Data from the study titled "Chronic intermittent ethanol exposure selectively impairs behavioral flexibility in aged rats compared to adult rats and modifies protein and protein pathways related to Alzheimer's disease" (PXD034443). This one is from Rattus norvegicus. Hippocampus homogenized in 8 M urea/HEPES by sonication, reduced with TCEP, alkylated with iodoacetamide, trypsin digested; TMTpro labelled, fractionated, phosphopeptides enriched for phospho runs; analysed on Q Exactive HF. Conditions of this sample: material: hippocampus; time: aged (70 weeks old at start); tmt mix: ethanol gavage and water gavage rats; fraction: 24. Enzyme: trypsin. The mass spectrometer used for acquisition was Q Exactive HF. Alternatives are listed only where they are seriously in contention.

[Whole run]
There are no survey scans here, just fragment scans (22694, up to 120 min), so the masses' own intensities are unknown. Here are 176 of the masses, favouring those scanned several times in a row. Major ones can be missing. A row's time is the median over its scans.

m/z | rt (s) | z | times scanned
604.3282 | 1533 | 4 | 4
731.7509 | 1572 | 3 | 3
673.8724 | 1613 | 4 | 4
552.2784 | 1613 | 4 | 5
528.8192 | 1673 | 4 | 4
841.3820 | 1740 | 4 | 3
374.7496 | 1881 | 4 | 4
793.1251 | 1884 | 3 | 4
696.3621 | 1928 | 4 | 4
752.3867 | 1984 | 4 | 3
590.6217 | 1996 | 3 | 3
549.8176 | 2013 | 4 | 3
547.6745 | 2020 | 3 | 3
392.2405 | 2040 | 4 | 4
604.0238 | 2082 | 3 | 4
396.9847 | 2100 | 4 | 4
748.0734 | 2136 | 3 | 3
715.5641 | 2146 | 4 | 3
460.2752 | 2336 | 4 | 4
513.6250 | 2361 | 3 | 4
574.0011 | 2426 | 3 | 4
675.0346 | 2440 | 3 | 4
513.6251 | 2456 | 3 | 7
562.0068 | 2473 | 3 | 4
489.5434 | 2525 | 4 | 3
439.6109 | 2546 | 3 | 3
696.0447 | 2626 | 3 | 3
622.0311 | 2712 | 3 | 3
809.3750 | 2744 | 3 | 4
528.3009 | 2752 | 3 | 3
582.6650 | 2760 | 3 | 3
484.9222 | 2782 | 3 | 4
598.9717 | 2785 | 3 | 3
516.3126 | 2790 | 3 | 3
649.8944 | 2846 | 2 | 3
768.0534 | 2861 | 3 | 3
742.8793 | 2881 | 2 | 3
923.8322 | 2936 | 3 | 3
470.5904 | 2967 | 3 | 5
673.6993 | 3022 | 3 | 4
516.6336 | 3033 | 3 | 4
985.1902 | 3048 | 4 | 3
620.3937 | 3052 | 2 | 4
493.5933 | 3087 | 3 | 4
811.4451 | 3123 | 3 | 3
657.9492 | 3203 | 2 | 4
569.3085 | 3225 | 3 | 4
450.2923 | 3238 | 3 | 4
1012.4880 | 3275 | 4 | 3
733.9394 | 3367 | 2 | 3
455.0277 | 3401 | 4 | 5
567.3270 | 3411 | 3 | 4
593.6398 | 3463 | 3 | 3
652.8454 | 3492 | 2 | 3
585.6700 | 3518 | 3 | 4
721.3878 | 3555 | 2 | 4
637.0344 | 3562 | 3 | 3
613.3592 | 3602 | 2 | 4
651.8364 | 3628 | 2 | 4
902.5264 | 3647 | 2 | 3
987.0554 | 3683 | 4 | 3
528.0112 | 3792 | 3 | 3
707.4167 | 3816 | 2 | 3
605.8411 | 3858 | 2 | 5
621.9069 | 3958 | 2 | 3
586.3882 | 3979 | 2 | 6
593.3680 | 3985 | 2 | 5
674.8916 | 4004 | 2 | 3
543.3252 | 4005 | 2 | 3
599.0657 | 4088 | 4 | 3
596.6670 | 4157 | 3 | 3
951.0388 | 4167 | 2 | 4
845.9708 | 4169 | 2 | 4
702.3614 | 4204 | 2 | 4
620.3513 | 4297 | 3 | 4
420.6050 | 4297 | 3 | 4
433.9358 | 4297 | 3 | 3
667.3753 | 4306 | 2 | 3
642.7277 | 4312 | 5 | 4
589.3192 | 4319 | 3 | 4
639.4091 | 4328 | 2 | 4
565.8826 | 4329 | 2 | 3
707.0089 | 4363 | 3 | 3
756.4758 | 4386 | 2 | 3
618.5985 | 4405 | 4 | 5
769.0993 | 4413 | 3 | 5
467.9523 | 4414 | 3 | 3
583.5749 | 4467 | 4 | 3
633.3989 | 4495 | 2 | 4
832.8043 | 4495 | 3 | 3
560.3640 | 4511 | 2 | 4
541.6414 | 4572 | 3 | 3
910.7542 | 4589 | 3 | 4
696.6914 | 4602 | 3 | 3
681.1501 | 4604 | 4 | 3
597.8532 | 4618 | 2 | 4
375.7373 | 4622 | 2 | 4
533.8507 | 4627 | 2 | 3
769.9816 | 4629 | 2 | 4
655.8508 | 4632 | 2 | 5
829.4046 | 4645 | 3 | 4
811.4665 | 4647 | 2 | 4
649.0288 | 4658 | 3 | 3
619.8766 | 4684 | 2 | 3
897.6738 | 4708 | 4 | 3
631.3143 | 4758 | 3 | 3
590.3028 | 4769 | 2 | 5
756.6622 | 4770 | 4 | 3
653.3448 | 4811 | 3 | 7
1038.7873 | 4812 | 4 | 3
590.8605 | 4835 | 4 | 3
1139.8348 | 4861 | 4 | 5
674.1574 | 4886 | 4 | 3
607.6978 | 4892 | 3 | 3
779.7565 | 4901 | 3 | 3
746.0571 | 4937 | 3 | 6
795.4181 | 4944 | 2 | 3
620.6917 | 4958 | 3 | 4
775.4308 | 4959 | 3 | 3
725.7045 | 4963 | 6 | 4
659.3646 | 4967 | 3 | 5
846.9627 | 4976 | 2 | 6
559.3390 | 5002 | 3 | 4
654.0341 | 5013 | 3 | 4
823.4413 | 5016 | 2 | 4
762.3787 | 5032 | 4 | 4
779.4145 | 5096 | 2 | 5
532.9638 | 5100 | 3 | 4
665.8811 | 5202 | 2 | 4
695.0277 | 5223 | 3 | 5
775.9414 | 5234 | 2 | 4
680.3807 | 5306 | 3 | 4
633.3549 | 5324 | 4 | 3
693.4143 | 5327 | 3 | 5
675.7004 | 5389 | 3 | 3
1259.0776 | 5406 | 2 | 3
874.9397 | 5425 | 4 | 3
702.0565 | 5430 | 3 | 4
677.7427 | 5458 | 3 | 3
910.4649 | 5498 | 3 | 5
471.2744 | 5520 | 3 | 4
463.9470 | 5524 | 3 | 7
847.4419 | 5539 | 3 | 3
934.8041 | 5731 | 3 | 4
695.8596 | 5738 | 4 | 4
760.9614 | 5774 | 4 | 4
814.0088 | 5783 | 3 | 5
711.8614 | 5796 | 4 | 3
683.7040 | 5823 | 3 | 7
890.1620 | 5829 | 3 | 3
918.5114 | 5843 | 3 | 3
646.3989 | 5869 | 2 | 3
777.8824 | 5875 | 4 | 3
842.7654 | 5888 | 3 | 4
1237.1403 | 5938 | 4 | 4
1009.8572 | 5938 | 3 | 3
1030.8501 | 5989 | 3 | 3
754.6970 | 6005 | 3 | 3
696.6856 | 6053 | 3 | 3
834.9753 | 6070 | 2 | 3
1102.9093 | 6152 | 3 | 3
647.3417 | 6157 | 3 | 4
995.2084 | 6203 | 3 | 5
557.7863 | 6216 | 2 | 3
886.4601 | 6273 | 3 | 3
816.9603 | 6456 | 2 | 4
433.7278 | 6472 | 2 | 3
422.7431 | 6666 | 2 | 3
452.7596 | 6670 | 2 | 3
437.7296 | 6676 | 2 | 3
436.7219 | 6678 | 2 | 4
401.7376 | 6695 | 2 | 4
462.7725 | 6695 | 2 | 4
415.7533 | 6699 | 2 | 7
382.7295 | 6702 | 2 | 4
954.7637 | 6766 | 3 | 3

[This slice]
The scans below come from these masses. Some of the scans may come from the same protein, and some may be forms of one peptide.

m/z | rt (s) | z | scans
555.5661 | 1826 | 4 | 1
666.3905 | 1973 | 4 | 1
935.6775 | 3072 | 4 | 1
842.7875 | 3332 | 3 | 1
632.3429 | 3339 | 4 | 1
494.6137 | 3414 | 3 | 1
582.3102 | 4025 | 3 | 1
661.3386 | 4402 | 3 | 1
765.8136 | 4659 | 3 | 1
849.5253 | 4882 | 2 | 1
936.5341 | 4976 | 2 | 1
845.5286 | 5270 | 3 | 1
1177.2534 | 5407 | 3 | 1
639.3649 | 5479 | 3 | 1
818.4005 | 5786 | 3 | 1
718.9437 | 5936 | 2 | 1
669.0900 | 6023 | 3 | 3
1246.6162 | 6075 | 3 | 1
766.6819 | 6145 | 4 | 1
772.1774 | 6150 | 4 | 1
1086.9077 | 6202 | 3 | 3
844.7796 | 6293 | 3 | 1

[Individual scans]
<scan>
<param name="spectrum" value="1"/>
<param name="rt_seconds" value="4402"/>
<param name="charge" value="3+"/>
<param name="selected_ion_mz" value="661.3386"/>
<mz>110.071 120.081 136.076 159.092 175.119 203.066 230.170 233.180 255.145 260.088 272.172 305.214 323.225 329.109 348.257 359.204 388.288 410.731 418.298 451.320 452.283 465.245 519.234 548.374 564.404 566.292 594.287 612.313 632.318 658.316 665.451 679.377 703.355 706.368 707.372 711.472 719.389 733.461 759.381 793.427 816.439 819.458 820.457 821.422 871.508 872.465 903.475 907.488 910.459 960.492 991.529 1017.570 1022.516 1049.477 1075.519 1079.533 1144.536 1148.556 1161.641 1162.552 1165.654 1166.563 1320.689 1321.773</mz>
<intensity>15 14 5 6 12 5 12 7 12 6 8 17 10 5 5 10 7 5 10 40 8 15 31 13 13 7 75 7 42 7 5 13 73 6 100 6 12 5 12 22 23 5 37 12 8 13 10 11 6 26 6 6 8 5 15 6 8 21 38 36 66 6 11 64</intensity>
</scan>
Peak labels: 175.119 [y1+], 272.172 [y2+], 359.204 [y3+], 519.234 [y4+], 632.318 [y5+], 703.355 [y6+], 816.439 [y7+], 903.475 [y8+], 960.492 [y9+], 1075.519 [y10+], 1162.552 [y11+], 759.381 [y14++], 465.245 [b1+], 594.287 [b2+], 707.372 [b3+], 820.457 [b4+], 907.488 [b5+], 1022.516 [b6+], 1079.533 [b7+], 1166.563 [b8+], 255.145 [y2-NH3+], 1144.536 [y11-H2O+], 1148.556 [b8-H2O+], 566.292 [a2+], 679.377 [a3+], 203.066 [internal-SD], 260.088 [internal-SDG], 305.214 [whole tag]
ID: [TMTpro]-C[Carbamidomethyl]ELLSDGSLAIC[Carbamidomethyl]SPR (very high, 99%)
Source protein: Acylamino-acid-releasing enzyme (Apeh, P13676)

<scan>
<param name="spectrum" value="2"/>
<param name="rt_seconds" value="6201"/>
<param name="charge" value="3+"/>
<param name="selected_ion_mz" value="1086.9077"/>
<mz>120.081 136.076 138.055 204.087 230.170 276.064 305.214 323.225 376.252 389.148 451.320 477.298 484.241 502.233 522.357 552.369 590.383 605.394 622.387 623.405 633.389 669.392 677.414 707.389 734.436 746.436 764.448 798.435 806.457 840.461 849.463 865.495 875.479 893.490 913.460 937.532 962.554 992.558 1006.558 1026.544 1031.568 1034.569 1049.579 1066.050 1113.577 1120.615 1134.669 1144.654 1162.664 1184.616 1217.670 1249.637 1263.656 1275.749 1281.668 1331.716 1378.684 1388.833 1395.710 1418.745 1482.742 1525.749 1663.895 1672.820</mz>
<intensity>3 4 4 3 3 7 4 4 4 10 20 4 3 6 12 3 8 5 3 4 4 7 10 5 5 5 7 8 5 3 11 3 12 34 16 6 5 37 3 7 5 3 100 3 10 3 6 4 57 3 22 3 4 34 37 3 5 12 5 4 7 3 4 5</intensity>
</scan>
Peak labels: 451.320 [y1+], 522.357 [y2+], 669.392 [y3+], 798.435 [y4+], 913.460 [y5+], 1026.544 [y6+], 1113.577 [y7+], 1184.616 [y8+], 1281.668 [y9+], 1395.710 [y10+], 1482.742 [y11+], 376.252 [b1+], 477.298 [b2+], 590.383 [b3+], 677.414 [b4+], 764.448 [b5+], 893.490 [b6+], 992.558 [b7+], 1049.579 [b8+], 1162.664 [b9+], 1275.749 [b10+], 1388.833 [b11+], 1663.895 [b13+], 605.394 [y3-CH4SO+], 734.436 [y4-CH4SO+], 849.463 [y5-CH4SO+], 962.554 [y6-CH4SO+], 1120.615 [y8-CH4SO+], 1217.670 [y9-CH4SO+], 1263.656 [y9-H2O+], 1331.716 [y10-CH4SO+], 1378.684 [y10-NH3+], 1418.745 [y11-CH4SO+], 746.436 [b5-H2O+], 875.479 [b6-H2O+], 1031.568 [b8-H2O+], 1144.654 [b9-H2O+], 865.495 [a6+], 1134.669 [a9+], 276.064 [internal-C[Carbamidomethyl]D], 389.148 [internal-IC[Carbamidomethyl]D], 484.241 [internal-PASLD], 502.233 [internal-IIC[Carbamidomethyl]D], 305.214 [whole tag]
ID: [TMTpro]-ATLSSEVGIIIC[Carbamidomethyl]DISNPASLDEM[Oxidation]AK[TMTpro] (very high, 99%)
Source protein: Saccharopine dehydrogenase-like oxidoreductase (Sccpdh, Q6AY30)
Probably co-isolated: [TMTpro]-TLNPEFNEEFFYEMELSTLATK[TMTpro] [z=3] - 552.369 [y2+], 623.405 [y3+], 633.389 [b3+], 1006.558 [b6+], 1249.637 [b8+], 1525.749 [b10+], 1672.820 [b11+]

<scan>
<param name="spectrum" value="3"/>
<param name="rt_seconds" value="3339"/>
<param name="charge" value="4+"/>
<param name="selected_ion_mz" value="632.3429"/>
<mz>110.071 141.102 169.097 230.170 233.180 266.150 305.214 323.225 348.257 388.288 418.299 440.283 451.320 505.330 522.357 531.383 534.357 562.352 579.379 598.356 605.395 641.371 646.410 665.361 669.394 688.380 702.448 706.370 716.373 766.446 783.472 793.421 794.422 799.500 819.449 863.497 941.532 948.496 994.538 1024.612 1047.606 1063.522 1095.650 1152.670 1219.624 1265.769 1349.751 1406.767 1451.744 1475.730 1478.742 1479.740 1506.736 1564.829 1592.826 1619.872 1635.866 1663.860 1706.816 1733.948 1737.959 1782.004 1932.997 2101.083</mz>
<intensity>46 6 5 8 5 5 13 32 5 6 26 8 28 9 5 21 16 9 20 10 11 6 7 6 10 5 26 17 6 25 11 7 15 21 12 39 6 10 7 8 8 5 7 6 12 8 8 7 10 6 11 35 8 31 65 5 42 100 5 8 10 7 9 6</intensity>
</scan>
Peak labels: 451.320 [y1+], 598.356 [y2+], 669.394 [y3+], 766.446 [y4+], 863.497 [y5+], 505.330 [b2+], 562.352 [b3+], 948.496 [b7+], 1063.522 [b8+], 1219.624 [b9+], 1479.740 [b11+], 1592.826 [b12+], 1663.860 [b13+], 605.395 [y3-CH4SO+], 702.448 [y4-CH4SO+], 799.500 [y5-CH4SO+], 534.357 [a3+], 1451.744 [a11+], 1564.829 [a12+], 1635.866 [a13+], 266.150 [internal-APP], 305.214 [whole tag]
ID: [TMTpro]-SIGAAEDDRPYLAPPAM[Oxidation]K[TMTpro] (very high, 98%)
Source protein: SH3 and multiple ankyrin repeat domains protein 1 (Shank1, Q9WV48)

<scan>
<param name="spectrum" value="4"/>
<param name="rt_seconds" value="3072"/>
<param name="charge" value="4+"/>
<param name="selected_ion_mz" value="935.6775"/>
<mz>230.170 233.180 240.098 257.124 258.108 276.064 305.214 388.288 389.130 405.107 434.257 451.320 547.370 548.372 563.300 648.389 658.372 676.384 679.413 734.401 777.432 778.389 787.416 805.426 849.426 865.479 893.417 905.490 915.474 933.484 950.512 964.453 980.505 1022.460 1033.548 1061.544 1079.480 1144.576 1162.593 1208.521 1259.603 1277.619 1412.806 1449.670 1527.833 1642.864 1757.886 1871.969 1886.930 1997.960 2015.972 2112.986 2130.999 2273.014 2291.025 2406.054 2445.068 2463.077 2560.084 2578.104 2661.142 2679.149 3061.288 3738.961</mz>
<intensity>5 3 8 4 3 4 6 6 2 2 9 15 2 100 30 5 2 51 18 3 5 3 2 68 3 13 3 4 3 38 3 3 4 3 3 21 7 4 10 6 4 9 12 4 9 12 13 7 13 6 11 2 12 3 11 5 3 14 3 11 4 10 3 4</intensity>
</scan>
Peak labels: 451.320 [y1+], 548.372 [y2+], 679.413 [y3+], 865.479 [y5+], 980.505 [y6+], 1412.806 [y7+], 1527.833 [y8+], 1642.864 [y9+], 1757.886 [y10+], 1886.930 [y11+], 2015.972 [y12+], 2130.999 [y13+], 2291.025 [y14+], 2406.054 [y15+], 2463.077 [y16+], 2578.104 [y17+], 2679.149 [y18+], 434.257 [b1+], 563.300 [b2+], 676.384 [b3+], 805.426 [b4+], 933.484 [b5+], 1061.544 [b6+], 1162.593 [b7+], 1277.619 [b8+], 1449.670 [b10+], 3061.288 [b21+], 1997.960 [y12-H2O+], 2112.986 [y13-H2O+], 2273.014 [y14-H2O+], 2445.068 [y16-H2O+], 2560.084 [y17-H2O+], 2661.142 [y18-H2O+], 658.372 [b3-H2O+], 787.416 [b4-H2O+], 915.474 [b5-H2O+], 1144.576 [b7-H2O+], 1259.603 [b8-H2O+], 648.389 [a3+], 777.432 [a4+], 905.490 [a5+], 1033.548 [a6+], 240.098 [internal-EQ-H2O], 257.124 [internal-QQ], 258.108 [internal-EQ], 276.064 [internal-DC[Carbamidomethyl]], 389.130 [internal-TDGD], 405.107 [internal-C[Carbamidomethyl]DE], 734.401 [internal-K[TMTpro]DGE], 778.389 [internal-DDDK[TMTpro]], 305.214 [whole tag]
ID: [TMTpro]-EELEQQTDGDC[Carbamidomethyl]DEEDDDK[TMTpro]DGEMPK[TMTpro] (very high, 99%)
Source protein: Translocation protein SEC62 (Sec62, Q7TP42)

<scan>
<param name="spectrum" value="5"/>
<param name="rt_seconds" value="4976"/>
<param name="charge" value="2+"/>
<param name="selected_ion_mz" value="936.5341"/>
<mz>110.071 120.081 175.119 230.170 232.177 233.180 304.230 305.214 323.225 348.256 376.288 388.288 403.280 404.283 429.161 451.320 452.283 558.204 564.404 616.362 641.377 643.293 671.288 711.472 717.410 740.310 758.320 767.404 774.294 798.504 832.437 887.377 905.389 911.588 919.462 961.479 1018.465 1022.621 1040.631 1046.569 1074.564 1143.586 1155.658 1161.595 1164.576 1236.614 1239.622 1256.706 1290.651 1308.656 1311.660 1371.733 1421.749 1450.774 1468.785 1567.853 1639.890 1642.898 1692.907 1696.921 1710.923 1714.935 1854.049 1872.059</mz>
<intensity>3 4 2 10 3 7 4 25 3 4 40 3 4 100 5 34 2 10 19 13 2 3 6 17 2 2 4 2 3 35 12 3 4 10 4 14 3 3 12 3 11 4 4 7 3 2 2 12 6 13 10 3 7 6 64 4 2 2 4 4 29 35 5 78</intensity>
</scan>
Peak labels: 451.320 [y1+], 564.404 [y2+], 711.472 [y3+], 798.504 [y4+], 911.588 [y5+], 1040.631 [y6+], 1155.658 [y7+], 1256.706 [y8+], 1371.733 [y9+], 1468.785 [y10+], 404.283 [b1+], 616.362 [b3+], 717.410 [b4+], 832.437 [b5+], 961.479 [b6+], 1074.564 [b7+], 1161.595 [b8+], 1308.656 [b9+], 1421.749 [b10+], 1022.621 [y6-H2O+], 1450.774 [y10-H2O+], 1143.586 [b8-H2O+], 1290.651 [b9-H2O+], 376.288 [a1+], 1046.569 [a7+], 1872.059 [precursor+], 429.161 [internal-PDTD], 558.204 [internal-PDTDE], 671.288 [internal-PDTDEI], 120.081 [Imm-F], 305.214 [whole tag]
ID: [TMTpro]-VPDTDEISFLK[TMTpro] (very high, 99%)
Source protein: Ras GTPase-activating protein 1 (Rasa1, P50904)

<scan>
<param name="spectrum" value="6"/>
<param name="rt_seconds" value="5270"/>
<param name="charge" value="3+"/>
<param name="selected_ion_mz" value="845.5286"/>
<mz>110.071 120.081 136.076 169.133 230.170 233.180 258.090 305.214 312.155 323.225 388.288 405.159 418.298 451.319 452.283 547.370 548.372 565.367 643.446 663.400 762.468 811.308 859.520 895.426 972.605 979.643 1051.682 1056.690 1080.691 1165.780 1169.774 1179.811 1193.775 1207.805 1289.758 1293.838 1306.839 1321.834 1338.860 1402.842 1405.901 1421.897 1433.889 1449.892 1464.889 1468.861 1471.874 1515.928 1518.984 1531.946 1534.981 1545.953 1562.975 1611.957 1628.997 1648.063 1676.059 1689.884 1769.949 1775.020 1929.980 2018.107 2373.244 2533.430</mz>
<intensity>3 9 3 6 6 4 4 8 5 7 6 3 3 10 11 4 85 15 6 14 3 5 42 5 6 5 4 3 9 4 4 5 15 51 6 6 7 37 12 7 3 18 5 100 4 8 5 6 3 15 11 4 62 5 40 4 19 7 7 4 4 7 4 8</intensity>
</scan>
Peak labels: 451.319 [y1+], 548.372 [y2+], 663.400 [y3+], 762.468 [y4+], 859.520 [y5+], 972.605 [y6+], 418.298 [b1+], 979.643 [b3+], 1080.691 [b4+], 1193.775 [b5+], 1321.834 [b6+], 1449.892 [b7+], 1562.975 [b8+], 1676.059 [b9+], 1545.953 [b8-NH3+], 1165.780 [a5+], 1293.838 [a6+], 1421.897 [a7+], 1534.981 [a8+], 1648.063 [a9+], 312.155 [internal-PVD], 305.214 [whole tag]
ID: [TMTpro]-LK[TMTpro]ETLQQLLPVDPK[TMTpro] (very high, 99%)
Source protein: Trans-Golgi network integral membrane protein TGN38 (Ttgn1, P19814)

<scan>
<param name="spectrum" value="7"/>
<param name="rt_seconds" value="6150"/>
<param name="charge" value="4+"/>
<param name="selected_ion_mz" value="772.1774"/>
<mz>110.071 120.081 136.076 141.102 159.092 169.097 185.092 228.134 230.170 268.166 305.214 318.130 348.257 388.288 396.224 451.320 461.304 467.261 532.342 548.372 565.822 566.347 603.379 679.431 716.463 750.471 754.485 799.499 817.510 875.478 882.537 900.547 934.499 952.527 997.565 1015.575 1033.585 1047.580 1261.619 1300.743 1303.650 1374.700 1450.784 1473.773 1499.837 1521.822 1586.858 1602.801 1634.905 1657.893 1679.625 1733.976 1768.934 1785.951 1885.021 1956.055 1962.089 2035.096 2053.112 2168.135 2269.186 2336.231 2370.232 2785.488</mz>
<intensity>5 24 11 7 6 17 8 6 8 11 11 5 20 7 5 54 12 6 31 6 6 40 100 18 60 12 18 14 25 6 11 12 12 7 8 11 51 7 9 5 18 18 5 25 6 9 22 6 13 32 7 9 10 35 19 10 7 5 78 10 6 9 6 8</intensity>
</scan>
Peak labels: 451.320 [y1+], 566.347 [y2+], 679.431 [y3+], 750.471 [y4+], 952.527 [y6+], 1261.619 [y9+], 1374.700 [y10+], 1473.773 [y11+], 1586.858 [y12+], 1657.893 [y13+], 1785.951 [y14+], 1885.021 [y15+], 1956.055 [y16+], 2053.112 [y17+], 2168.135 [y18+], 2269.186 [y19+], 2370.232 [y20+], 461.304 [b2+], 532.342 [b3+], 603.379 [b4+], 716.463 [b5+], 817.510 [b6+], 1033.585 [b8+], 1300.743 [b11+], 1499.837 [b13+], 1962.089 [b17+], 2336.231 [b21+], 1768.934 [y14-NH3+], 2035.096 [y17-H2O+], 799.499 [b6-H2O+], 900.547 [b7-H2O+], 1015.575 [b8-H2O+], 141.102 [internal-PA-CO], 169.097 [internal-PA], 228.134 [internal-VQ], 268.166 [internal-PAV], 318.130 [internal-TTD], 396.224 [internal-PAVQ], 467.261 [internal-PAVQA], 305.214 [whole tag]
ID: [TMTpro]-GVAALTTDPAVQAIVLDTASDALDK[TMTpro] plus a sodium ion in place of a proton (+21.982 Da), site not determined (high, 90%)
Source protein: Talin 1 (Tln1, G3V852)

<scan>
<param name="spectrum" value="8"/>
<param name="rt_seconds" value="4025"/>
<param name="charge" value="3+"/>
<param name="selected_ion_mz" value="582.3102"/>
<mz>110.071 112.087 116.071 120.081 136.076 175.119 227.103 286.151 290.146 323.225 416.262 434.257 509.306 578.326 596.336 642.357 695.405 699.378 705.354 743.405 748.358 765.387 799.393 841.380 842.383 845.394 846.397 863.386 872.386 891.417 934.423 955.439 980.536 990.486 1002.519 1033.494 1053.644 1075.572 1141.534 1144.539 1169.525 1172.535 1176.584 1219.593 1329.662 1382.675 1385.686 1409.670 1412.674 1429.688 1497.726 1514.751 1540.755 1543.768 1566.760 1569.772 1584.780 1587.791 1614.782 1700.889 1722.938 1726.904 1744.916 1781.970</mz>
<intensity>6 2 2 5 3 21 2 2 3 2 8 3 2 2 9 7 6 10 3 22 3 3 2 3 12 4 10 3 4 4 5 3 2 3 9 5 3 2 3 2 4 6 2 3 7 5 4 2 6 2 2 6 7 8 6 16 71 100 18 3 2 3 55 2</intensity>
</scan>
Peak labels: 175.119 [y1+], 416.262 [y3+], 642.357 [y5+], 743.405 [y6+], 509.306 [b2+], 596.336 [b3+], 695.405 [b4+], 1002.519 [b7+], 1329.662 [b10+], 286.151 [y2-NH3+], 863.386 [y7-NH3+], 934.423 [y8-NH3+], 1033.494 [y9-NH3+], 1219.593 [y11-NH3+], 578.326 [b3-H2O+], 1744.916 [precursor+], 112.087 [Imm-R-NH3], 120.081 [Imm-F]
ID: [TMTpro]-GFSVVADTPELQR with a sodium ion in place of a proton (+21.982 Da) (unlocalised) (high, 90%)
Source protein: LIM and SH3 domain protein 1 (Lasp1, Q99MZ8)

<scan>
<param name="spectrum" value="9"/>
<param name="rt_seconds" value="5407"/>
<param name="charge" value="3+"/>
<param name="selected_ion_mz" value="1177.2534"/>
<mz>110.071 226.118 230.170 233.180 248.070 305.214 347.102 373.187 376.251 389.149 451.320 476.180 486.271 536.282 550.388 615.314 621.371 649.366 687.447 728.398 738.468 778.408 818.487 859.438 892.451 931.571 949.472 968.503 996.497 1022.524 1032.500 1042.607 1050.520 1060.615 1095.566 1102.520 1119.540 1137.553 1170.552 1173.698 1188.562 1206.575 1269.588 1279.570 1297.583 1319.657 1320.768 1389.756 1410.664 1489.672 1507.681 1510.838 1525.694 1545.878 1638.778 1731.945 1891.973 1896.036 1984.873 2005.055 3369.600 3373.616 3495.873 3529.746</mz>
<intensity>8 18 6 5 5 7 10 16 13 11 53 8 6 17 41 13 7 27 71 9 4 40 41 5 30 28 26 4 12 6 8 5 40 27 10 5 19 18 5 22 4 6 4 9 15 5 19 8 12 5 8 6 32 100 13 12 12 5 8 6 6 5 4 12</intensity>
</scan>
Peak labels: 451.320 [y1+], 550.388 [y2+], 687.447 [y3+], 818.487 [y4+], 931.571 [y5+], 1060.615 [y6+], 1173.698 [y7+], 1320.768 [y8+], 1545.878 [y10+], 1731.945 [y12+], 1891.973 [y13+], 2005.055 [y14+], 1319.657 [y20++], 376.251 [b1+], 536.282 [b2+], 649.366 [b3+], 778.408 [b4+], 892.451 [b5+], 949.472 [b6+], 1050.520 [b7+], 1137.553 [b8+], 1297.583 [b9+], 1410.664 [b10+], 1525.694 [b11+], 1638.778 [b12+], 1984.873 [b15+], 1042.607 [y6-H2O+], 1032.500 [b7-H2O+], 1119.540 [b8-H2O+], 1279.570 [b9-H2O+], 1507.681 [b11-H2O+], 621.371 [a3+], 1022.524 [a7+], 1269.588 [a9+], 3529.746 [precursor+], 226.118 [internal-PQ], 248.070 [internal-SC[Carbamidomethyl]], 347.102 [internal-C[Carbamidomethyl]GE], 373.187 [internal-PQF], 389.149 [internal-C[Carbamidomethyl]ID], 476.180 [internal-SC[Carbamidomethyl]ID], 486.271 [internal-PQFL], 615.314 [internal-PQFLE], 728.398 [internal-PQFLEL], 110.071 [Imm-H], 305.214 [whole tag]
ID: [TMTpro]-AC[Carbamidomethyl]IENGTSC[Carbamidomethyl]IDIC[Carbamidomethyl]GEPQFLELMHVK[TMTpro] (very high, 99%)
Source protein: Saccharopine dehydrogenase-like oxidoreductase (Sccpdh, Q6AY30)

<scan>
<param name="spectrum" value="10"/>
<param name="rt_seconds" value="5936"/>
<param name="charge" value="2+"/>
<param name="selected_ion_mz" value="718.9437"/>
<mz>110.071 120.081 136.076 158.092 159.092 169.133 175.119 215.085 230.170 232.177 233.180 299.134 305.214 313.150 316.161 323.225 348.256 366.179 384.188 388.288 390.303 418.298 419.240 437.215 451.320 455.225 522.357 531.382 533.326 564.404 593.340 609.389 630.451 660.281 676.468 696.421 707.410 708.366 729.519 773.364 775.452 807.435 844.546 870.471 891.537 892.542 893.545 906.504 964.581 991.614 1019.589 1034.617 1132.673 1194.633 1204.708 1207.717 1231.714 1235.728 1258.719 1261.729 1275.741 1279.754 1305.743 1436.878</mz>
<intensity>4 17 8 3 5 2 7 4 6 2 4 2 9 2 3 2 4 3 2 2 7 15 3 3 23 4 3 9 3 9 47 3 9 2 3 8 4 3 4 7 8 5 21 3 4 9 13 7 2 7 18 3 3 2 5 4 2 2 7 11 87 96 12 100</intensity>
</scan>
Peak labels: 175.119 [y1+], 593.340 [y5+], 708.366 [y6+], 807.435 [y7+], 906.504 [y8+], 1019.589 [y9+], 418.298 [b1+], 531.382 [b2+], 630.451 [b3+], 729.519 [b4+], 844.546 [b5+], 991.614 [b6+], 158.092 [y1-NH3+], 316.161 [y3-NH3+], 390.303 [a1+], 1436.878 [precursor+], 120.081 [Imm-F], 305.214 [whole tag]
ID: [TMTpro]-ILVVDFLTGR (very high, 99%)
Source protein: DNA repair endonuclease XPF (Ercc4, D3ZT95)

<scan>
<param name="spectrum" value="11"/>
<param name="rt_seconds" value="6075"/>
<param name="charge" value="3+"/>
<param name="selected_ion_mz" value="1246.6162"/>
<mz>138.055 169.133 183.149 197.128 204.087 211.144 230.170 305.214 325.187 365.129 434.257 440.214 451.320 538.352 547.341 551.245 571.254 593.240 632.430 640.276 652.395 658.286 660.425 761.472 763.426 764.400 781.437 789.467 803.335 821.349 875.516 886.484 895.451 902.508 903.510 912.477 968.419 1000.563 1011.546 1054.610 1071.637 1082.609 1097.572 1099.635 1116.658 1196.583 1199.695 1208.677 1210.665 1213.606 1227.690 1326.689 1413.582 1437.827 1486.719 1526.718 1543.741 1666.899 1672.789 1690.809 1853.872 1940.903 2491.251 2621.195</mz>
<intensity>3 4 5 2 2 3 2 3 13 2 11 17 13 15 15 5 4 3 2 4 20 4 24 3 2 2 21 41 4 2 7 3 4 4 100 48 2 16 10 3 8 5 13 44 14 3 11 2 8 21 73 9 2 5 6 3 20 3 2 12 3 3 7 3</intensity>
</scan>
Peak labels: 451.320 [y1+], 538.352 [y2+], 652.395 [y3+], 781.437 [y4+], 912.477 [y5+], 1011.546 [y6+], 1213.606 [y8+], 1326.689 [y9+], 1486.719 [y10+], 1543.741 [y11+], 1690.809 [y12+], 1853.872 [y13+], 1940.903 [y14+], 434.257 [b1+], 547.341 [b2+], 660.425 [b3+], 789.467 [b4+], 903.510 [b5+], 1000.563 [b6+], 1099.635 [b7+], 1227.690 [b8+], 1437.827 [b10+], 1666.899 [b12+], 763.426 [y4-H2O+], 895.451 [y5-NH3+], 1196.583 [y8-NH3+], 1526.718 [y11-NH3+], 1672.789 [y12-H2O+], 2621.195 [y20-H2O+], 886.484 [b5-NH3+], 1082.609 [b7-NH3+], 1210.665 [b8-NH3+], 632.430 [a3+], 761.472 [a4+], 875.516 [a5+], 1071.637 [a7+], 1199.695 [a8+], 169.133 [internal-PV-CO], 183.149 [internal-PI-CO], 197.128 [internal-PV], 211.144 [internal-PI], 325.187 [internal-PVQ], 365.129 [internal-FGC[Carbamidomethyl]], 440.214 [internal-ENPV], 571.254 [internal-PINDM], 658.286 [internal-PINDMS], 305.214 [whole tag]
ID: [TMTpro]-ELLENPVQPINDMSYFGC[Carbamidomethyl]LDSVMENSK[TMTpro] (very high, 99%)
Source protein: Talin 1 (Tln1, G3V852)

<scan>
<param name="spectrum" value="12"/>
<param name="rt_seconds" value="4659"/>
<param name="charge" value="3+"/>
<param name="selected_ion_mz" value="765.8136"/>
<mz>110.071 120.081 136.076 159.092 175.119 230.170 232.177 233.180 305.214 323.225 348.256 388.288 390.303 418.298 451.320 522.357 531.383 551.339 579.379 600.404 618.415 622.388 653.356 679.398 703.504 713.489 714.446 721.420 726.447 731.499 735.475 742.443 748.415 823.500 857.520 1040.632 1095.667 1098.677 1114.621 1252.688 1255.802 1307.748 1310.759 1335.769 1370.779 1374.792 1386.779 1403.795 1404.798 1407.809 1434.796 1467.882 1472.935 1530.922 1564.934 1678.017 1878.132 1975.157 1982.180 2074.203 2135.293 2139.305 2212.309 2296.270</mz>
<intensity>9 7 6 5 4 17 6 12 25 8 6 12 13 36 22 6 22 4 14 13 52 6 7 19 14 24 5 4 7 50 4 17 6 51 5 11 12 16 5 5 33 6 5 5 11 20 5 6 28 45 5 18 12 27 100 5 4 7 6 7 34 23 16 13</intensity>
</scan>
Peak labels: 451.320 [y1+], 522.357 [y2+], 579.379 [y3+], 726.447 [y4+], 823.500 [y5+], 1255.802 [y6+], 1467.882 [y8+], 1564.934 [y9+], 1678.017 [y10+], 1878.132 [y12+], 418.298 [b1+], 531.383 [b2+], 618.415 [b3+], 731.499 [b4+], 1040.632 [b7+], 1472.935 [b8+], 600.404 [b3-H2O+], 713.489 [b4-H2O+], 390.303 [a1+], 703.504 [a4+], 742.443 [internal-PPDK[TMTpro]], 120.081 [Imm-F], 305.214 [whole tag]
ID: [TMTpro]-LLSLPPDK[TMTpro]PFGAK[TMTpro] (very high, 99%)
Source protein: SH3 and multiple ankyrin repeat domains protein 1 (Shank1, Q9WV48)

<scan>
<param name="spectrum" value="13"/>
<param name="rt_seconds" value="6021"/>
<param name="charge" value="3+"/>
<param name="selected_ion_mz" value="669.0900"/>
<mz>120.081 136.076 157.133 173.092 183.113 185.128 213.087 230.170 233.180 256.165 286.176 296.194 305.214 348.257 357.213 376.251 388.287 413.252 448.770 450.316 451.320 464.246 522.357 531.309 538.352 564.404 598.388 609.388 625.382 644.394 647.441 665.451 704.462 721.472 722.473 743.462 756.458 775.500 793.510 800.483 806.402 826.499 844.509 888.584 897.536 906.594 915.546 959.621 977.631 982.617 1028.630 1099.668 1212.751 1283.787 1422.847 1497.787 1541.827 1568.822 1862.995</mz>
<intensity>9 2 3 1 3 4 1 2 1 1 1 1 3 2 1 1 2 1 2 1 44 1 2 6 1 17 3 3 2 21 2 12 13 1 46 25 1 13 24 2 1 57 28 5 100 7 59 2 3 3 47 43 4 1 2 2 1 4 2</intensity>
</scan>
Peak labels: 451.320 [y1+], 564.404 [y2+], 665.451 [y3+], 722.473 [y4+], 793.510 [y5+], 906.594 [y6+], 977.631 [y7+], 531.309 [b2+], 644.394 [b3+], 743.462 [b4+], 844.509 [b5+], 915.546 [b6+], 1028.630 [b7+], 1099.668 [b8+], 1212.751 [b9+], 1283.787 [b10+], 647.441 [y3-H2O+], 704.462 [y4-H2O+], 775.500 [y5-H2O+], 888.584 [y6-H2O+], 959.621 [y7-H2O+], 826.499 [b5-H2O+], 897.536 [b6-H2O+], 157.133 [internal-AL-CO], 173.092 [internal-TA], 185.128 [internal-AL], 256.165 [internal-ALA], 286.176 [internal-TAL], 357.213 [internal-TALA], 305.214 [whole tag]
ID: [TMTpro]-PEIVTALAIAGTLK[TMTpro] (very high, 99%)
Source protein: Aconitate hydratase, mitochondrial (Aco2, Q9ER34)

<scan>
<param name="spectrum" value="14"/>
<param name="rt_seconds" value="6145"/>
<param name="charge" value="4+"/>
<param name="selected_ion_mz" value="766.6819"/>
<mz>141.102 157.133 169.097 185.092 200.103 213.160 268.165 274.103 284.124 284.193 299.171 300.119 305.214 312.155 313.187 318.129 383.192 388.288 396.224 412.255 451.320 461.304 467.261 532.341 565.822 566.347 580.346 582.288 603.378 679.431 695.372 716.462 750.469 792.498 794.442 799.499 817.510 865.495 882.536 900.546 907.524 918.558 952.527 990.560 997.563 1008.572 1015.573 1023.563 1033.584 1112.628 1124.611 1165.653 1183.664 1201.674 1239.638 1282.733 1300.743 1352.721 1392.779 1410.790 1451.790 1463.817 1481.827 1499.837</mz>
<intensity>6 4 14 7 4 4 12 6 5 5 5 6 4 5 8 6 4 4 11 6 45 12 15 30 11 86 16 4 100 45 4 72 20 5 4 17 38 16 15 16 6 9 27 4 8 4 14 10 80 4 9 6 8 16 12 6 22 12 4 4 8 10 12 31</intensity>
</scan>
Against scan 7, the neutral mass is about 21.98 Da lighter. Shared peaks include that scan's b8+, b11+, b13+, y1+, y2+, y3+, y4+ and y6+. Shifted by that mass: scan 7's y9+ to 1239.638, y10+ to 1352.721, y11+ to 1451.790.
Peak labels: 451.320 [y1+], 566.347 [y2+], 679.431 [y3+], 750.469 [y4+], 865.495 [y5+], 952.527 [y6+], 1023.563 [y7+], 1124.611 [y8+], 1239.638 [y9+], 1352.721 [y10+], 1451.790 [y11+], 461.304 [b2+], 532.341 [b3+], 603.378 [b4+], 716.462 [b5+], 817.510 [b6+], 918.558 [b7+], 1033.584 [b8+], 1201.674 [b10+], 1300.743 [b11+], 1499.837 [b13+], 799.499 [b6-H2O+], 900.546 [b7-H2O+], 1015.573 [b8-H2O+], 1112.628 [b9-H2O+], 1183.664 [b10-H2O+], 1282.733 [b11-H2O+], 1410.790 [b12-H2O+], 1481.827 [b13-H2O+], 141.102 [internal-PA-CO], 169.097 [internal-PA], 200.103 [internal-QA], 213.160 [internal-IV], 268.165 [internal-PAV], 274.103 [internal-ASD], 284.124 [internal-DPA], 299.171 [internal-AVQ], 300.119 [internal-TTD-H2O], 313.187 [internal-QAI], 318.129 [internal-TTD], 383.192 [internal-DPAV], 396.224 [internal-PAVQ], 412.255 [internal-VQAI], 467.261 [internal-PAVQA], 580.346 [internal-PAVQAI], 305.214 [whole tag]
ID: [TMTpro]-GVAALTTDPAVQAIVLDTASDALDK[TMTpro] (very high, 99%)
Source protein: Talin 1 (Tln1, G3V852)

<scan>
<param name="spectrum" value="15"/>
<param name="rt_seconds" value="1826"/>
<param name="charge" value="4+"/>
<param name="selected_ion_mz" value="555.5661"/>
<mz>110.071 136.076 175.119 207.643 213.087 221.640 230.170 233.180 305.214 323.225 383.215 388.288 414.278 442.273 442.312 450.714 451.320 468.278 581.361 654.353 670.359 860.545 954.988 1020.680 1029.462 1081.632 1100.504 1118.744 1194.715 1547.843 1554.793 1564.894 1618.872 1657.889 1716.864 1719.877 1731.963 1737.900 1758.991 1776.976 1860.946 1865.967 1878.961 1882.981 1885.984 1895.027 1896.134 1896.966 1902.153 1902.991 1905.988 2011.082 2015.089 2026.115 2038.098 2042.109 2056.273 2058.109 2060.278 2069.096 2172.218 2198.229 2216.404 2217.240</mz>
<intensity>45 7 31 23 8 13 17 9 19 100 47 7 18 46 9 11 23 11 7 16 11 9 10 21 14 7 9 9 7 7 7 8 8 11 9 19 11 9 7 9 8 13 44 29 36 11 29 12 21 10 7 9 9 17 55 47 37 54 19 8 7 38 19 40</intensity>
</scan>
Peak labels: 451.320 [y1+], 442.312 [y2++], 1020.680 [y3+], 442.273 [b1+], 221.640 [b1++], 654.353 [b3+], 450.714 [b5++], 1029.462 [b6+], 1100.504 [b7+], 414.278 [a1+], 110.071 [Imm-H], 305.214 [whole tag]
ID: [TMTpro]-HPDMDEAVHK[TMTpro]K[TMTpro] (very high, 99%)
Source protein: SH3 and multiple ankyrin repeat domains protein 1 (Shank1, Q9WV48)

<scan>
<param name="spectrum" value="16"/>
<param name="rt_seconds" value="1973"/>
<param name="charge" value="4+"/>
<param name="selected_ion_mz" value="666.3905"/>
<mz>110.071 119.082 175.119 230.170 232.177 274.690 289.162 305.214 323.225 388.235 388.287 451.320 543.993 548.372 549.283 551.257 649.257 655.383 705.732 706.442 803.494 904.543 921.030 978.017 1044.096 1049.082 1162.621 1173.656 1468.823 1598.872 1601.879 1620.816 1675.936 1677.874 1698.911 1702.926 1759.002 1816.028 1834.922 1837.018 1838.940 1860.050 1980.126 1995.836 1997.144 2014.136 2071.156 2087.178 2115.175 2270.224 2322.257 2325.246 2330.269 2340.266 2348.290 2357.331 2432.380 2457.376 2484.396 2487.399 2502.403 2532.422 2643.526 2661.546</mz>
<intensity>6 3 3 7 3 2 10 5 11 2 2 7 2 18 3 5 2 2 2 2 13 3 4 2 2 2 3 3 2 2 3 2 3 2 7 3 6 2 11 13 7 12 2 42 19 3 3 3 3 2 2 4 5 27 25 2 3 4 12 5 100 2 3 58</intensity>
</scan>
Peak labels: 451.320 [y1+], 548.372 [y2+], 274.690 [y2++], 706.442 [y4+], 803.494 [y5+], 904.543 [y6+], 1162.621 [y8+], 549.283 [b2+], 543.993 [b6+++], 1759.002 [b7+], 1860.050 [b8+], 2014.136 [b10+], 2115.175 [b11+], 705.732 [b11+++], 1049.082 [b11-H2O++], 2087.178 [a11+], 305.214 [whole tag]
ID: [TMTpro]-EDSK[TMTpro]K[TMTpro]EETPGTPK[TMTpro] (very high, 99%)
Source protein: Translocation protein SEC62 (Sec62, Q7TP42)

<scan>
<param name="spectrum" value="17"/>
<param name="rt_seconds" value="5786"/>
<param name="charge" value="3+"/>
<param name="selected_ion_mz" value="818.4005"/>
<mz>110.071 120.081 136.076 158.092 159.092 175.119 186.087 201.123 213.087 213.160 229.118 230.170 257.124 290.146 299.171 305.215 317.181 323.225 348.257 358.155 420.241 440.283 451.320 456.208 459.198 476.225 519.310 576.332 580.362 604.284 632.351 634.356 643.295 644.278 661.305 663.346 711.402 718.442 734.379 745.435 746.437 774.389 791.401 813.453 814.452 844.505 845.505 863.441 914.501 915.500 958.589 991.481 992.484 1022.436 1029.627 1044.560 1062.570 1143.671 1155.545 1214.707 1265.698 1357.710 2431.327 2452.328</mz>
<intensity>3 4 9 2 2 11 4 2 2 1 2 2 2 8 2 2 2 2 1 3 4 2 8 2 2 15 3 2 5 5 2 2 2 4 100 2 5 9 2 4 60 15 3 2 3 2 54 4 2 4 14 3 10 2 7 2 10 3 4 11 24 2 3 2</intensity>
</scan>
Peak labels: 175.119 [y1+], 290.146 [y2+], 476.225 [y3+], 604.284 [y4+], 661.305 [y5+], 774.389 [y6+], 1022.436 [y8+], 420.241 [b1+], 519.310 [b2+], 576.332 [b3+], 746.437 [b5+], 845.505 [b6+], 958.589 [b7+], 1029.627 [b8+], 1143.671 [b9+], 1214.707 [b10+], 158.092 [y1-NH3+], 459.198 [y3-NH3+], 643.295 [y5-H2O+], 644.278 [y5-NH3+], 1357.710 [b11-NH3+], 718.442 [a5+], 186.087 [internal-AN], 213.160 [internal-IV], 257.124 [internal-ANA], 299.171 [internal-LAN], 159.092 [Imm-W], 305.215 [whole tag]
ID: [TMTpro]-DVGGIVLANAC[Carbamidomethyl]GPC[Trioxidation]IGQWDR (high, 90%)
Source protein: Aconitate hydratase, mitochondrial (Aco2, Q9ER34)

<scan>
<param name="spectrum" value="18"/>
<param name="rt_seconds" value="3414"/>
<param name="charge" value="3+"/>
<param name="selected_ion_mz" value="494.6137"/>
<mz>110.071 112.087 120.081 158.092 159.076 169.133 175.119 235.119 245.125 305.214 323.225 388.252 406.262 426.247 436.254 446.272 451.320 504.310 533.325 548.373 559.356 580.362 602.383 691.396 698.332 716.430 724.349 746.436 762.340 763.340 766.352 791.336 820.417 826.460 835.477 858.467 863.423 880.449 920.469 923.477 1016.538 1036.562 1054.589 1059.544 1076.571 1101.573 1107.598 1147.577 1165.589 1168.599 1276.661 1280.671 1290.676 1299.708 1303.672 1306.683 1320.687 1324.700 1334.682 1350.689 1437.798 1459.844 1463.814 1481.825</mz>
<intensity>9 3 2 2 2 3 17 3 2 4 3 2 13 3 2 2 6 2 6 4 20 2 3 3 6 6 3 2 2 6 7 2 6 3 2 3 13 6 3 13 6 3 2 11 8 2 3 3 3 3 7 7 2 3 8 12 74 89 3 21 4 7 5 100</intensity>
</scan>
Peak labels: 175.119 [y1+], 446.272 [y4+], 559.356 [y5+], 880.449 [y8+], 1076.571 [y10+], 406.262 [b1+], 602.383 [b3+], 923.477 [b6+], 1036.562 [b7+], 1107.598 [b8+], 158.092 [y1-NH3+], 245.125 [y2-NH3+], 863.423 [y8-NH3+], 1059.544 [y10-NH3+], 1481.825 [precursor+], 112.087 [Imm-R-NH3], 305.214 [whole tag]
ID: [TMTpro]-TPVPSDIAISR + a sodium ion in place of a proton (+21.982 Da) (site open) (high, 90%)
Source protein: C-1-tetrahydrofolate synthase, cytoplasmic (Mthfd1, P27653)

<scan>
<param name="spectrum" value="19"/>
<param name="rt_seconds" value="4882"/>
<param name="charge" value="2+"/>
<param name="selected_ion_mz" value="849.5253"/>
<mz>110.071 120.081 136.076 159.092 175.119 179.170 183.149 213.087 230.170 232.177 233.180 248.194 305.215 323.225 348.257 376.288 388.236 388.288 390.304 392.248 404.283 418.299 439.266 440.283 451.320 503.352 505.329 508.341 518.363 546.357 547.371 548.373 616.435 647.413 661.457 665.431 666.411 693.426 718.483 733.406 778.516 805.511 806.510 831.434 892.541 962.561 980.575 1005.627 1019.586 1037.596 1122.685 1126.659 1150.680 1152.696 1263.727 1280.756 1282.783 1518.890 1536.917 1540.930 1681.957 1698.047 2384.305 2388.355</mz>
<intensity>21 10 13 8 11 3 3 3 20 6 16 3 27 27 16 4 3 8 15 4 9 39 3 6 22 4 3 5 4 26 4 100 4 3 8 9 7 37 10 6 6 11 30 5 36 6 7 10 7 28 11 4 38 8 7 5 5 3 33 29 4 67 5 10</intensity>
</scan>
Peak labels: 451.320 [y1+], 548.373 [y2+], 661.457 [y3+], 718.483 [y4+], 805.511 [y5+], 892.541 [y6+], 1005.627 [y7+], 1152.696 [y8+], 1280.756 [y9+], 418.299 [b1+], 546.357 [b2+], 693.426 [b3+], 806.510 [b4+], 980.575 [b6+], 1037.596 [b7+], 1150.680 [b8+], 1263.727 [y9-NH3+], 962.561 [b6-H2O+], 1019.586 [b7-H2O+], 390.304 [a1+], 518.363 [a2+], 665.431 [a3+], 778.516 [a4+], 1122.685 [a8+], 1698.047 [precursor+], 120.081 [Imm-F], 305.215 [whole tag]
ID: [TMTpro]-LQFISSGLPK[TMTpro] (very high, 99%)
Source protein: Aconitate hydratase, mitochondrial (Aco2, Q9ER34)

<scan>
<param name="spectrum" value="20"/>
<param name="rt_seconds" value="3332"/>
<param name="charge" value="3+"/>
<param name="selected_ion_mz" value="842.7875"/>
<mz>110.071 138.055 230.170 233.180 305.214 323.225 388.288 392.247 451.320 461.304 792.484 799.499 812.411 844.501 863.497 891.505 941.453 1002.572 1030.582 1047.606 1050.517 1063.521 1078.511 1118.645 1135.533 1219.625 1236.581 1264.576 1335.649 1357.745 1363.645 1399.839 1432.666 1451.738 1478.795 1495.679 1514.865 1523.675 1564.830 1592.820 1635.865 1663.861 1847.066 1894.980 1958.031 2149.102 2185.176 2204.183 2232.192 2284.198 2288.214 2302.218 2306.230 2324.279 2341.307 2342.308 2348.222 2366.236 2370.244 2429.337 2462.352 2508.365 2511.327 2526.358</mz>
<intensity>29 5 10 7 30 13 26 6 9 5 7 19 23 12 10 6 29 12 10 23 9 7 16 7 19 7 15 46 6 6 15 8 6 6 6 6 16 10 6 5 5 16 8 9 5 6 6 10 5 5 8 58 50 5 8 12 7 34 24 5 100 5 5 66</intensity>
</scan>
Same neutral mass as scan 3, at another charge and at about the same time. Shared peaks include that scan's b8+, b9+, b12+, b13+, y1+ and y5+.
Peak labels: 451.320 [y1+], 863.497 [y5+], 392.247 [b1+], 1063.521 [b8+], 1219.625 [b9+], 1592.820 [b12+], 1663.861 [b13+], 799.499 [y5-CH4SO+], 1399.839 [y10-CH4SO+], 1514.865 [y11-CH4SO+], 1958.031 [y16-CH4SO+], 1564.830 [a12+], 1635.865 [a13+], 2526.358 [precursor+], 305.214 [whole tag]
ID: [TMTpro]-SIGAAEDDRPYLAPPAM[Oxidation]K[TMTpro] (high, 90%)
Source protein: SH3 and multiple ankyrin repeat domains protein 1 (Shank1, Q9WV48)

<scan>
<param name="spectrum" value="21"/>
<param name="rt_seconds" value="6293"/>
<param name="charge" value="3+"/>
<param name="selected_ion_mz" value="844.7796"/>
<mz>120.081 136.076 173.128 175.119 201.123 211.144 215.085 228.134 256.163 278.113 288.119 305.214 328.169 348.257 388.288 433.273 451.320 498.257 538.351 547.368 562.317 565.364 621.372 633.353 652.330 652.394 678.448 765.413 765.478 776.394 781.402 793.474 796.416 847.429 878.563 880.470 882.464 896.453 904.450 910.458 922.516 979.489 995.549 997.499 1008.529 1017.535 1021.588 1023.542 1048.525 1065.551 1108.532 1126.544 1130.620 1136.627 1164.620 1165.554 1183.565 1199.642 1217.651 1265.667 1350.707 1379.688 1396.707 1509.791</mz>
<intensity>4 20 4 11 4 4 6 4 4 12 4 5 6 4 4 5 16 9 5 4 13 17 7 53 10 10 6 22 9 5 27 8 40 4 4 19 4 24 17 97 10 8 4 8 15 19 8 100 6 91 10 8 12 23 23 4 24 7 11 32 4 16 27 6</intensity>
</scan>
Peak labels: 175.119 [y1+], 621.372 [y5+], 781.402 [y6+], 880.470 [y7+], 1008.529 [y8+], 1065.551 [y9+], 1164.620 [y10+], 1265.667 [y11+], 1396.707 [y12+], 1509.791 [y13+], 433.273 [b1+], 562.317 [b2+], 633.353 [b3+], 796.416 [b4+], 910.458 [b5+], 1023.542 [b6+], 1136.627 [b7+], 1048.525 [y9-NH3+], 1379.688 [y12-NH3+], 1350.707 [b9-H2O+], 882.464 [a5+], 995.549 [a6+], 173.128 [internal-TV-CO], 201.123 [internal-TV], 228.134 [internal-NL], 278.113 [internal-YN], 120.081 [Imm-F], 136.076 [Imm-Y], 305.214 [whole tag]
ID: [TMTpro]-QEAYNLLMTVGQVC[Carbamidomethyl]SFLVR (very high, 99%)
Source protein: Ras GTPase-activating protein 1 (Rasa1, P50904)

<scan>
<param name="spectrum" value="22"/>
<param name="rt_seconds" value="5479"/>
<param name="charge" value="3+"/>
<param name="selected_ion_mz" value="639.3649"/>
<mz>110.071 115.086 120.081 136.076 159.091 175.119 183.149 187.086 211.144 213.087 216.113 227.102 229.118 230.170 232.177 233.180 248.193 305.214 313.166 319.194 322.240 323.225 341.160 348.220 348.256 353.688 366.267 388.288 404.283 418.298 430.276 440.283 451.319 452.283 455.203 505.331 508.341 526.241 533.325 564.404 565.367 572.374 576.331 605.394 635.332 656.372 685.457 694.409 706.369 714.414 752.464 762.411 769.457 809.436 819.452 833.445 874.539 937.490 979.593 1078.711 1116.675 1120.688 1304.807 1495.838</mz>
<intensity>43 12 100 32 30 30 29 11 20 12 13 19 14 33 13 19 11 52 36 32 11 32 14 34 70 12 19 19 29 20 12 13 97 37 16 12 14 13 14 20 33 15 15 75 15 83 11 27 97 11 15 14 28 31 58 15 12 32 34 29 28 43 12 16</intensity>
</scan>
Peak labels: 175.119 [y1+], 430.276 [y4+], 656.372 [y6+], 769.457 [y7+], 979.593 [y9+], 452.283 [b1+], 565.367 [b2+], 694.409 [b3+], 809.436 [b4+], 937.490 [b5+], 120.081 [Imm-F], 305.214 [whole tag]
ID: [TMTpro]-FLEDQPIIPELAAR (very high, 99%)
Source protein: Anoctamin (Ano8, A0A8I6GCQ3)

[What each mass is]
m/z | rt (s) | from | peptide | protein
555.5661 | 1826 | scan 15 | [TMTpro]-HPDMDEAVHK[TMTpro]K[TMTpro] | Shank1
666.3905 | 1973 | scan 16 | [TMTpro]-EDSK[TMTpro]K[TMTpro]EETPGTPK[TMTpro] | Sec62
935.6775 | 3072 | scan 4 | [TMTpro]-EELEQQTDGDC[Carbamidomethyl]DEEDDDK[TMTpro]DGEMPK[TMTpro] | Sec62
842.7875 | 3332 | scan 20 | [TMTpro]-SIGAAEDDRPYLAPPAM[Oxidation]K[TMTpro] | Shank1
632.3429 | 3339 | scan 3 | [TMTpro]-SIGAAEDDRPYLAPPAM[Oxidation]K[TMTpro] | Shank1
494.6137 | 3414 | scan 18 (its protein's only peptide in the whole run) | [TMTpro]-TPVPSDIAISR plus a sodium ion in place of a proton (+21.982 Da), site not determined | Mthfd1 (rests on one peptide)
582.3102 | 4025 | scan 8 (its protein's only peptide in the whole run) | [TMTpro]-GFSVVADTPELQR + a sodium ion in place of a proton (+21.982 Da) (site open) | Lasp1 (rests on one peptide)
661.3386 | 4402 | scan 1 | [TMTpro]-C[Carbamidomethyl]ELLSDGSLAIC[Carbamidomethyl]SPR | Apeh
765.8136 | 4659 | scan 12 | [TMTpro]-LLSLPPDK[TMTpro]PFGAK[TMTpro] | Shank1
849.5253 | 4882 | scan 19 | [TMTpro]-LQFISSGLPK[TMTpro] | Aco2
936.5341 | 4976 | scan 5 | [TMTpro]-VPDTDEISFLK[TMTpro] | Rasa1
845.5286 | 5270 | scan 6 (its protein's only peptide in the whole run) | [TMTpro]-LK[TMTpro]ETLQQLLPVDPK[TMTpro] | Ttgn1 (rests on one peptide)
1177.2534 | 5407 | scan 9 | [TMTpro]-AC[Carbamidomethyl]IENGTSC[Carbamidomethyl]IDIC[Carbamidomethyl]GEPQFLELMHVK[TMTpro] | Sccpdh
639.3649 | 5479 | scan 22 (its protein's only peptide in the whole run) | [TMTpro]-FLEDQPIIPELAAR | Ano8 (rests on one peptide)
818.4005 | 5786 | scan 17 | [TMTpro]-DVGGIVLANAC[Carbamidomethyl]GPC[Trioxidation]IGQWDR | Aco2
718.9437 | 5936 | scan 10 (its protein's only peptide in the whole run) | [TMTpro]-ILVVDFLTGR | Ercc4 (rests on one peptide)
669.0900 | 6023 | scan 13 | [TMTpro]-PEIVTALAIAGTLK[TMTpro] | Aco2
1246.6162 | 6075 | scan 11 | [TMTpro]-ELLENPVQPINDMSYFGC[Carbamidomethyl]LDSVMENSK[TMTpro] | Tln1
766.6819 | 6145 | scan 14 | [TMTpro]-GVAALTTDPAVQAIVLDTASDALDK[TMTpro] | Tln1
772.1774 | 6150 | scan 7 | [TMTpro]-GVAALTTDPAVQAIVLDTASDALDK[TMTpro] with a sodium ion in place of a proton (+21.982 Da) (unlocalised) | Tln1
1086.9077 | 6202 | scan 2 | [TMTpro]-ATLSSEVGIIIC[Carbamidomethyl]DISNPASLDEM[Oxidation]AK[TMTpro] | Sccpdh
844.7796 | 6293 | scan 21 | [TMTpro]-QEAYNLLMTVGQVC[Carbamidomethyl]SFLVR | Rasa1

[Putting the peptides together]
- Scans 2 and 9: 2 peptides of Saccharopine dehydrogenase-like oxidoreductase (Sccpdh, Q6AY30). These scans cover residues 66-90 and 112-136 of its 429 residues.
- Scans 3, 12, 15 and 20: 3 peptides of SH3 and multiple ankyrin repeat domains protein 1 (Shank1, Q9WV48). These scans cover residues 759-769, 898-915 and 2087-2099 of its 2167 residues.
- Scans 4 and 16: 2 peptides of Translocation protein SEC62 (Sec62, Q7TP42). These scans cover residues 355-367 and 576-599 of its 605 residues.
- Scans 5 and 21: 2 peptides of Ras GTPase-activating protein 1 (Rasa1, P50904). These scans cover residues 284-294 and 350-368 of its 1038 residues.
- Scans 7, 11 and 14: 2 peptides of Talin 1 (Tln1, G3V852). These scans cover residues 1186-1210 and 1424-1450 of its 2590 residues.
- Scans 13, 17 and 19: 3 peptides of Aconitate hydratase, mitochondrial (Aco2, Q9ER34). These scans cover residues 108-117, 438-457 and 493-506 of its 780 residues.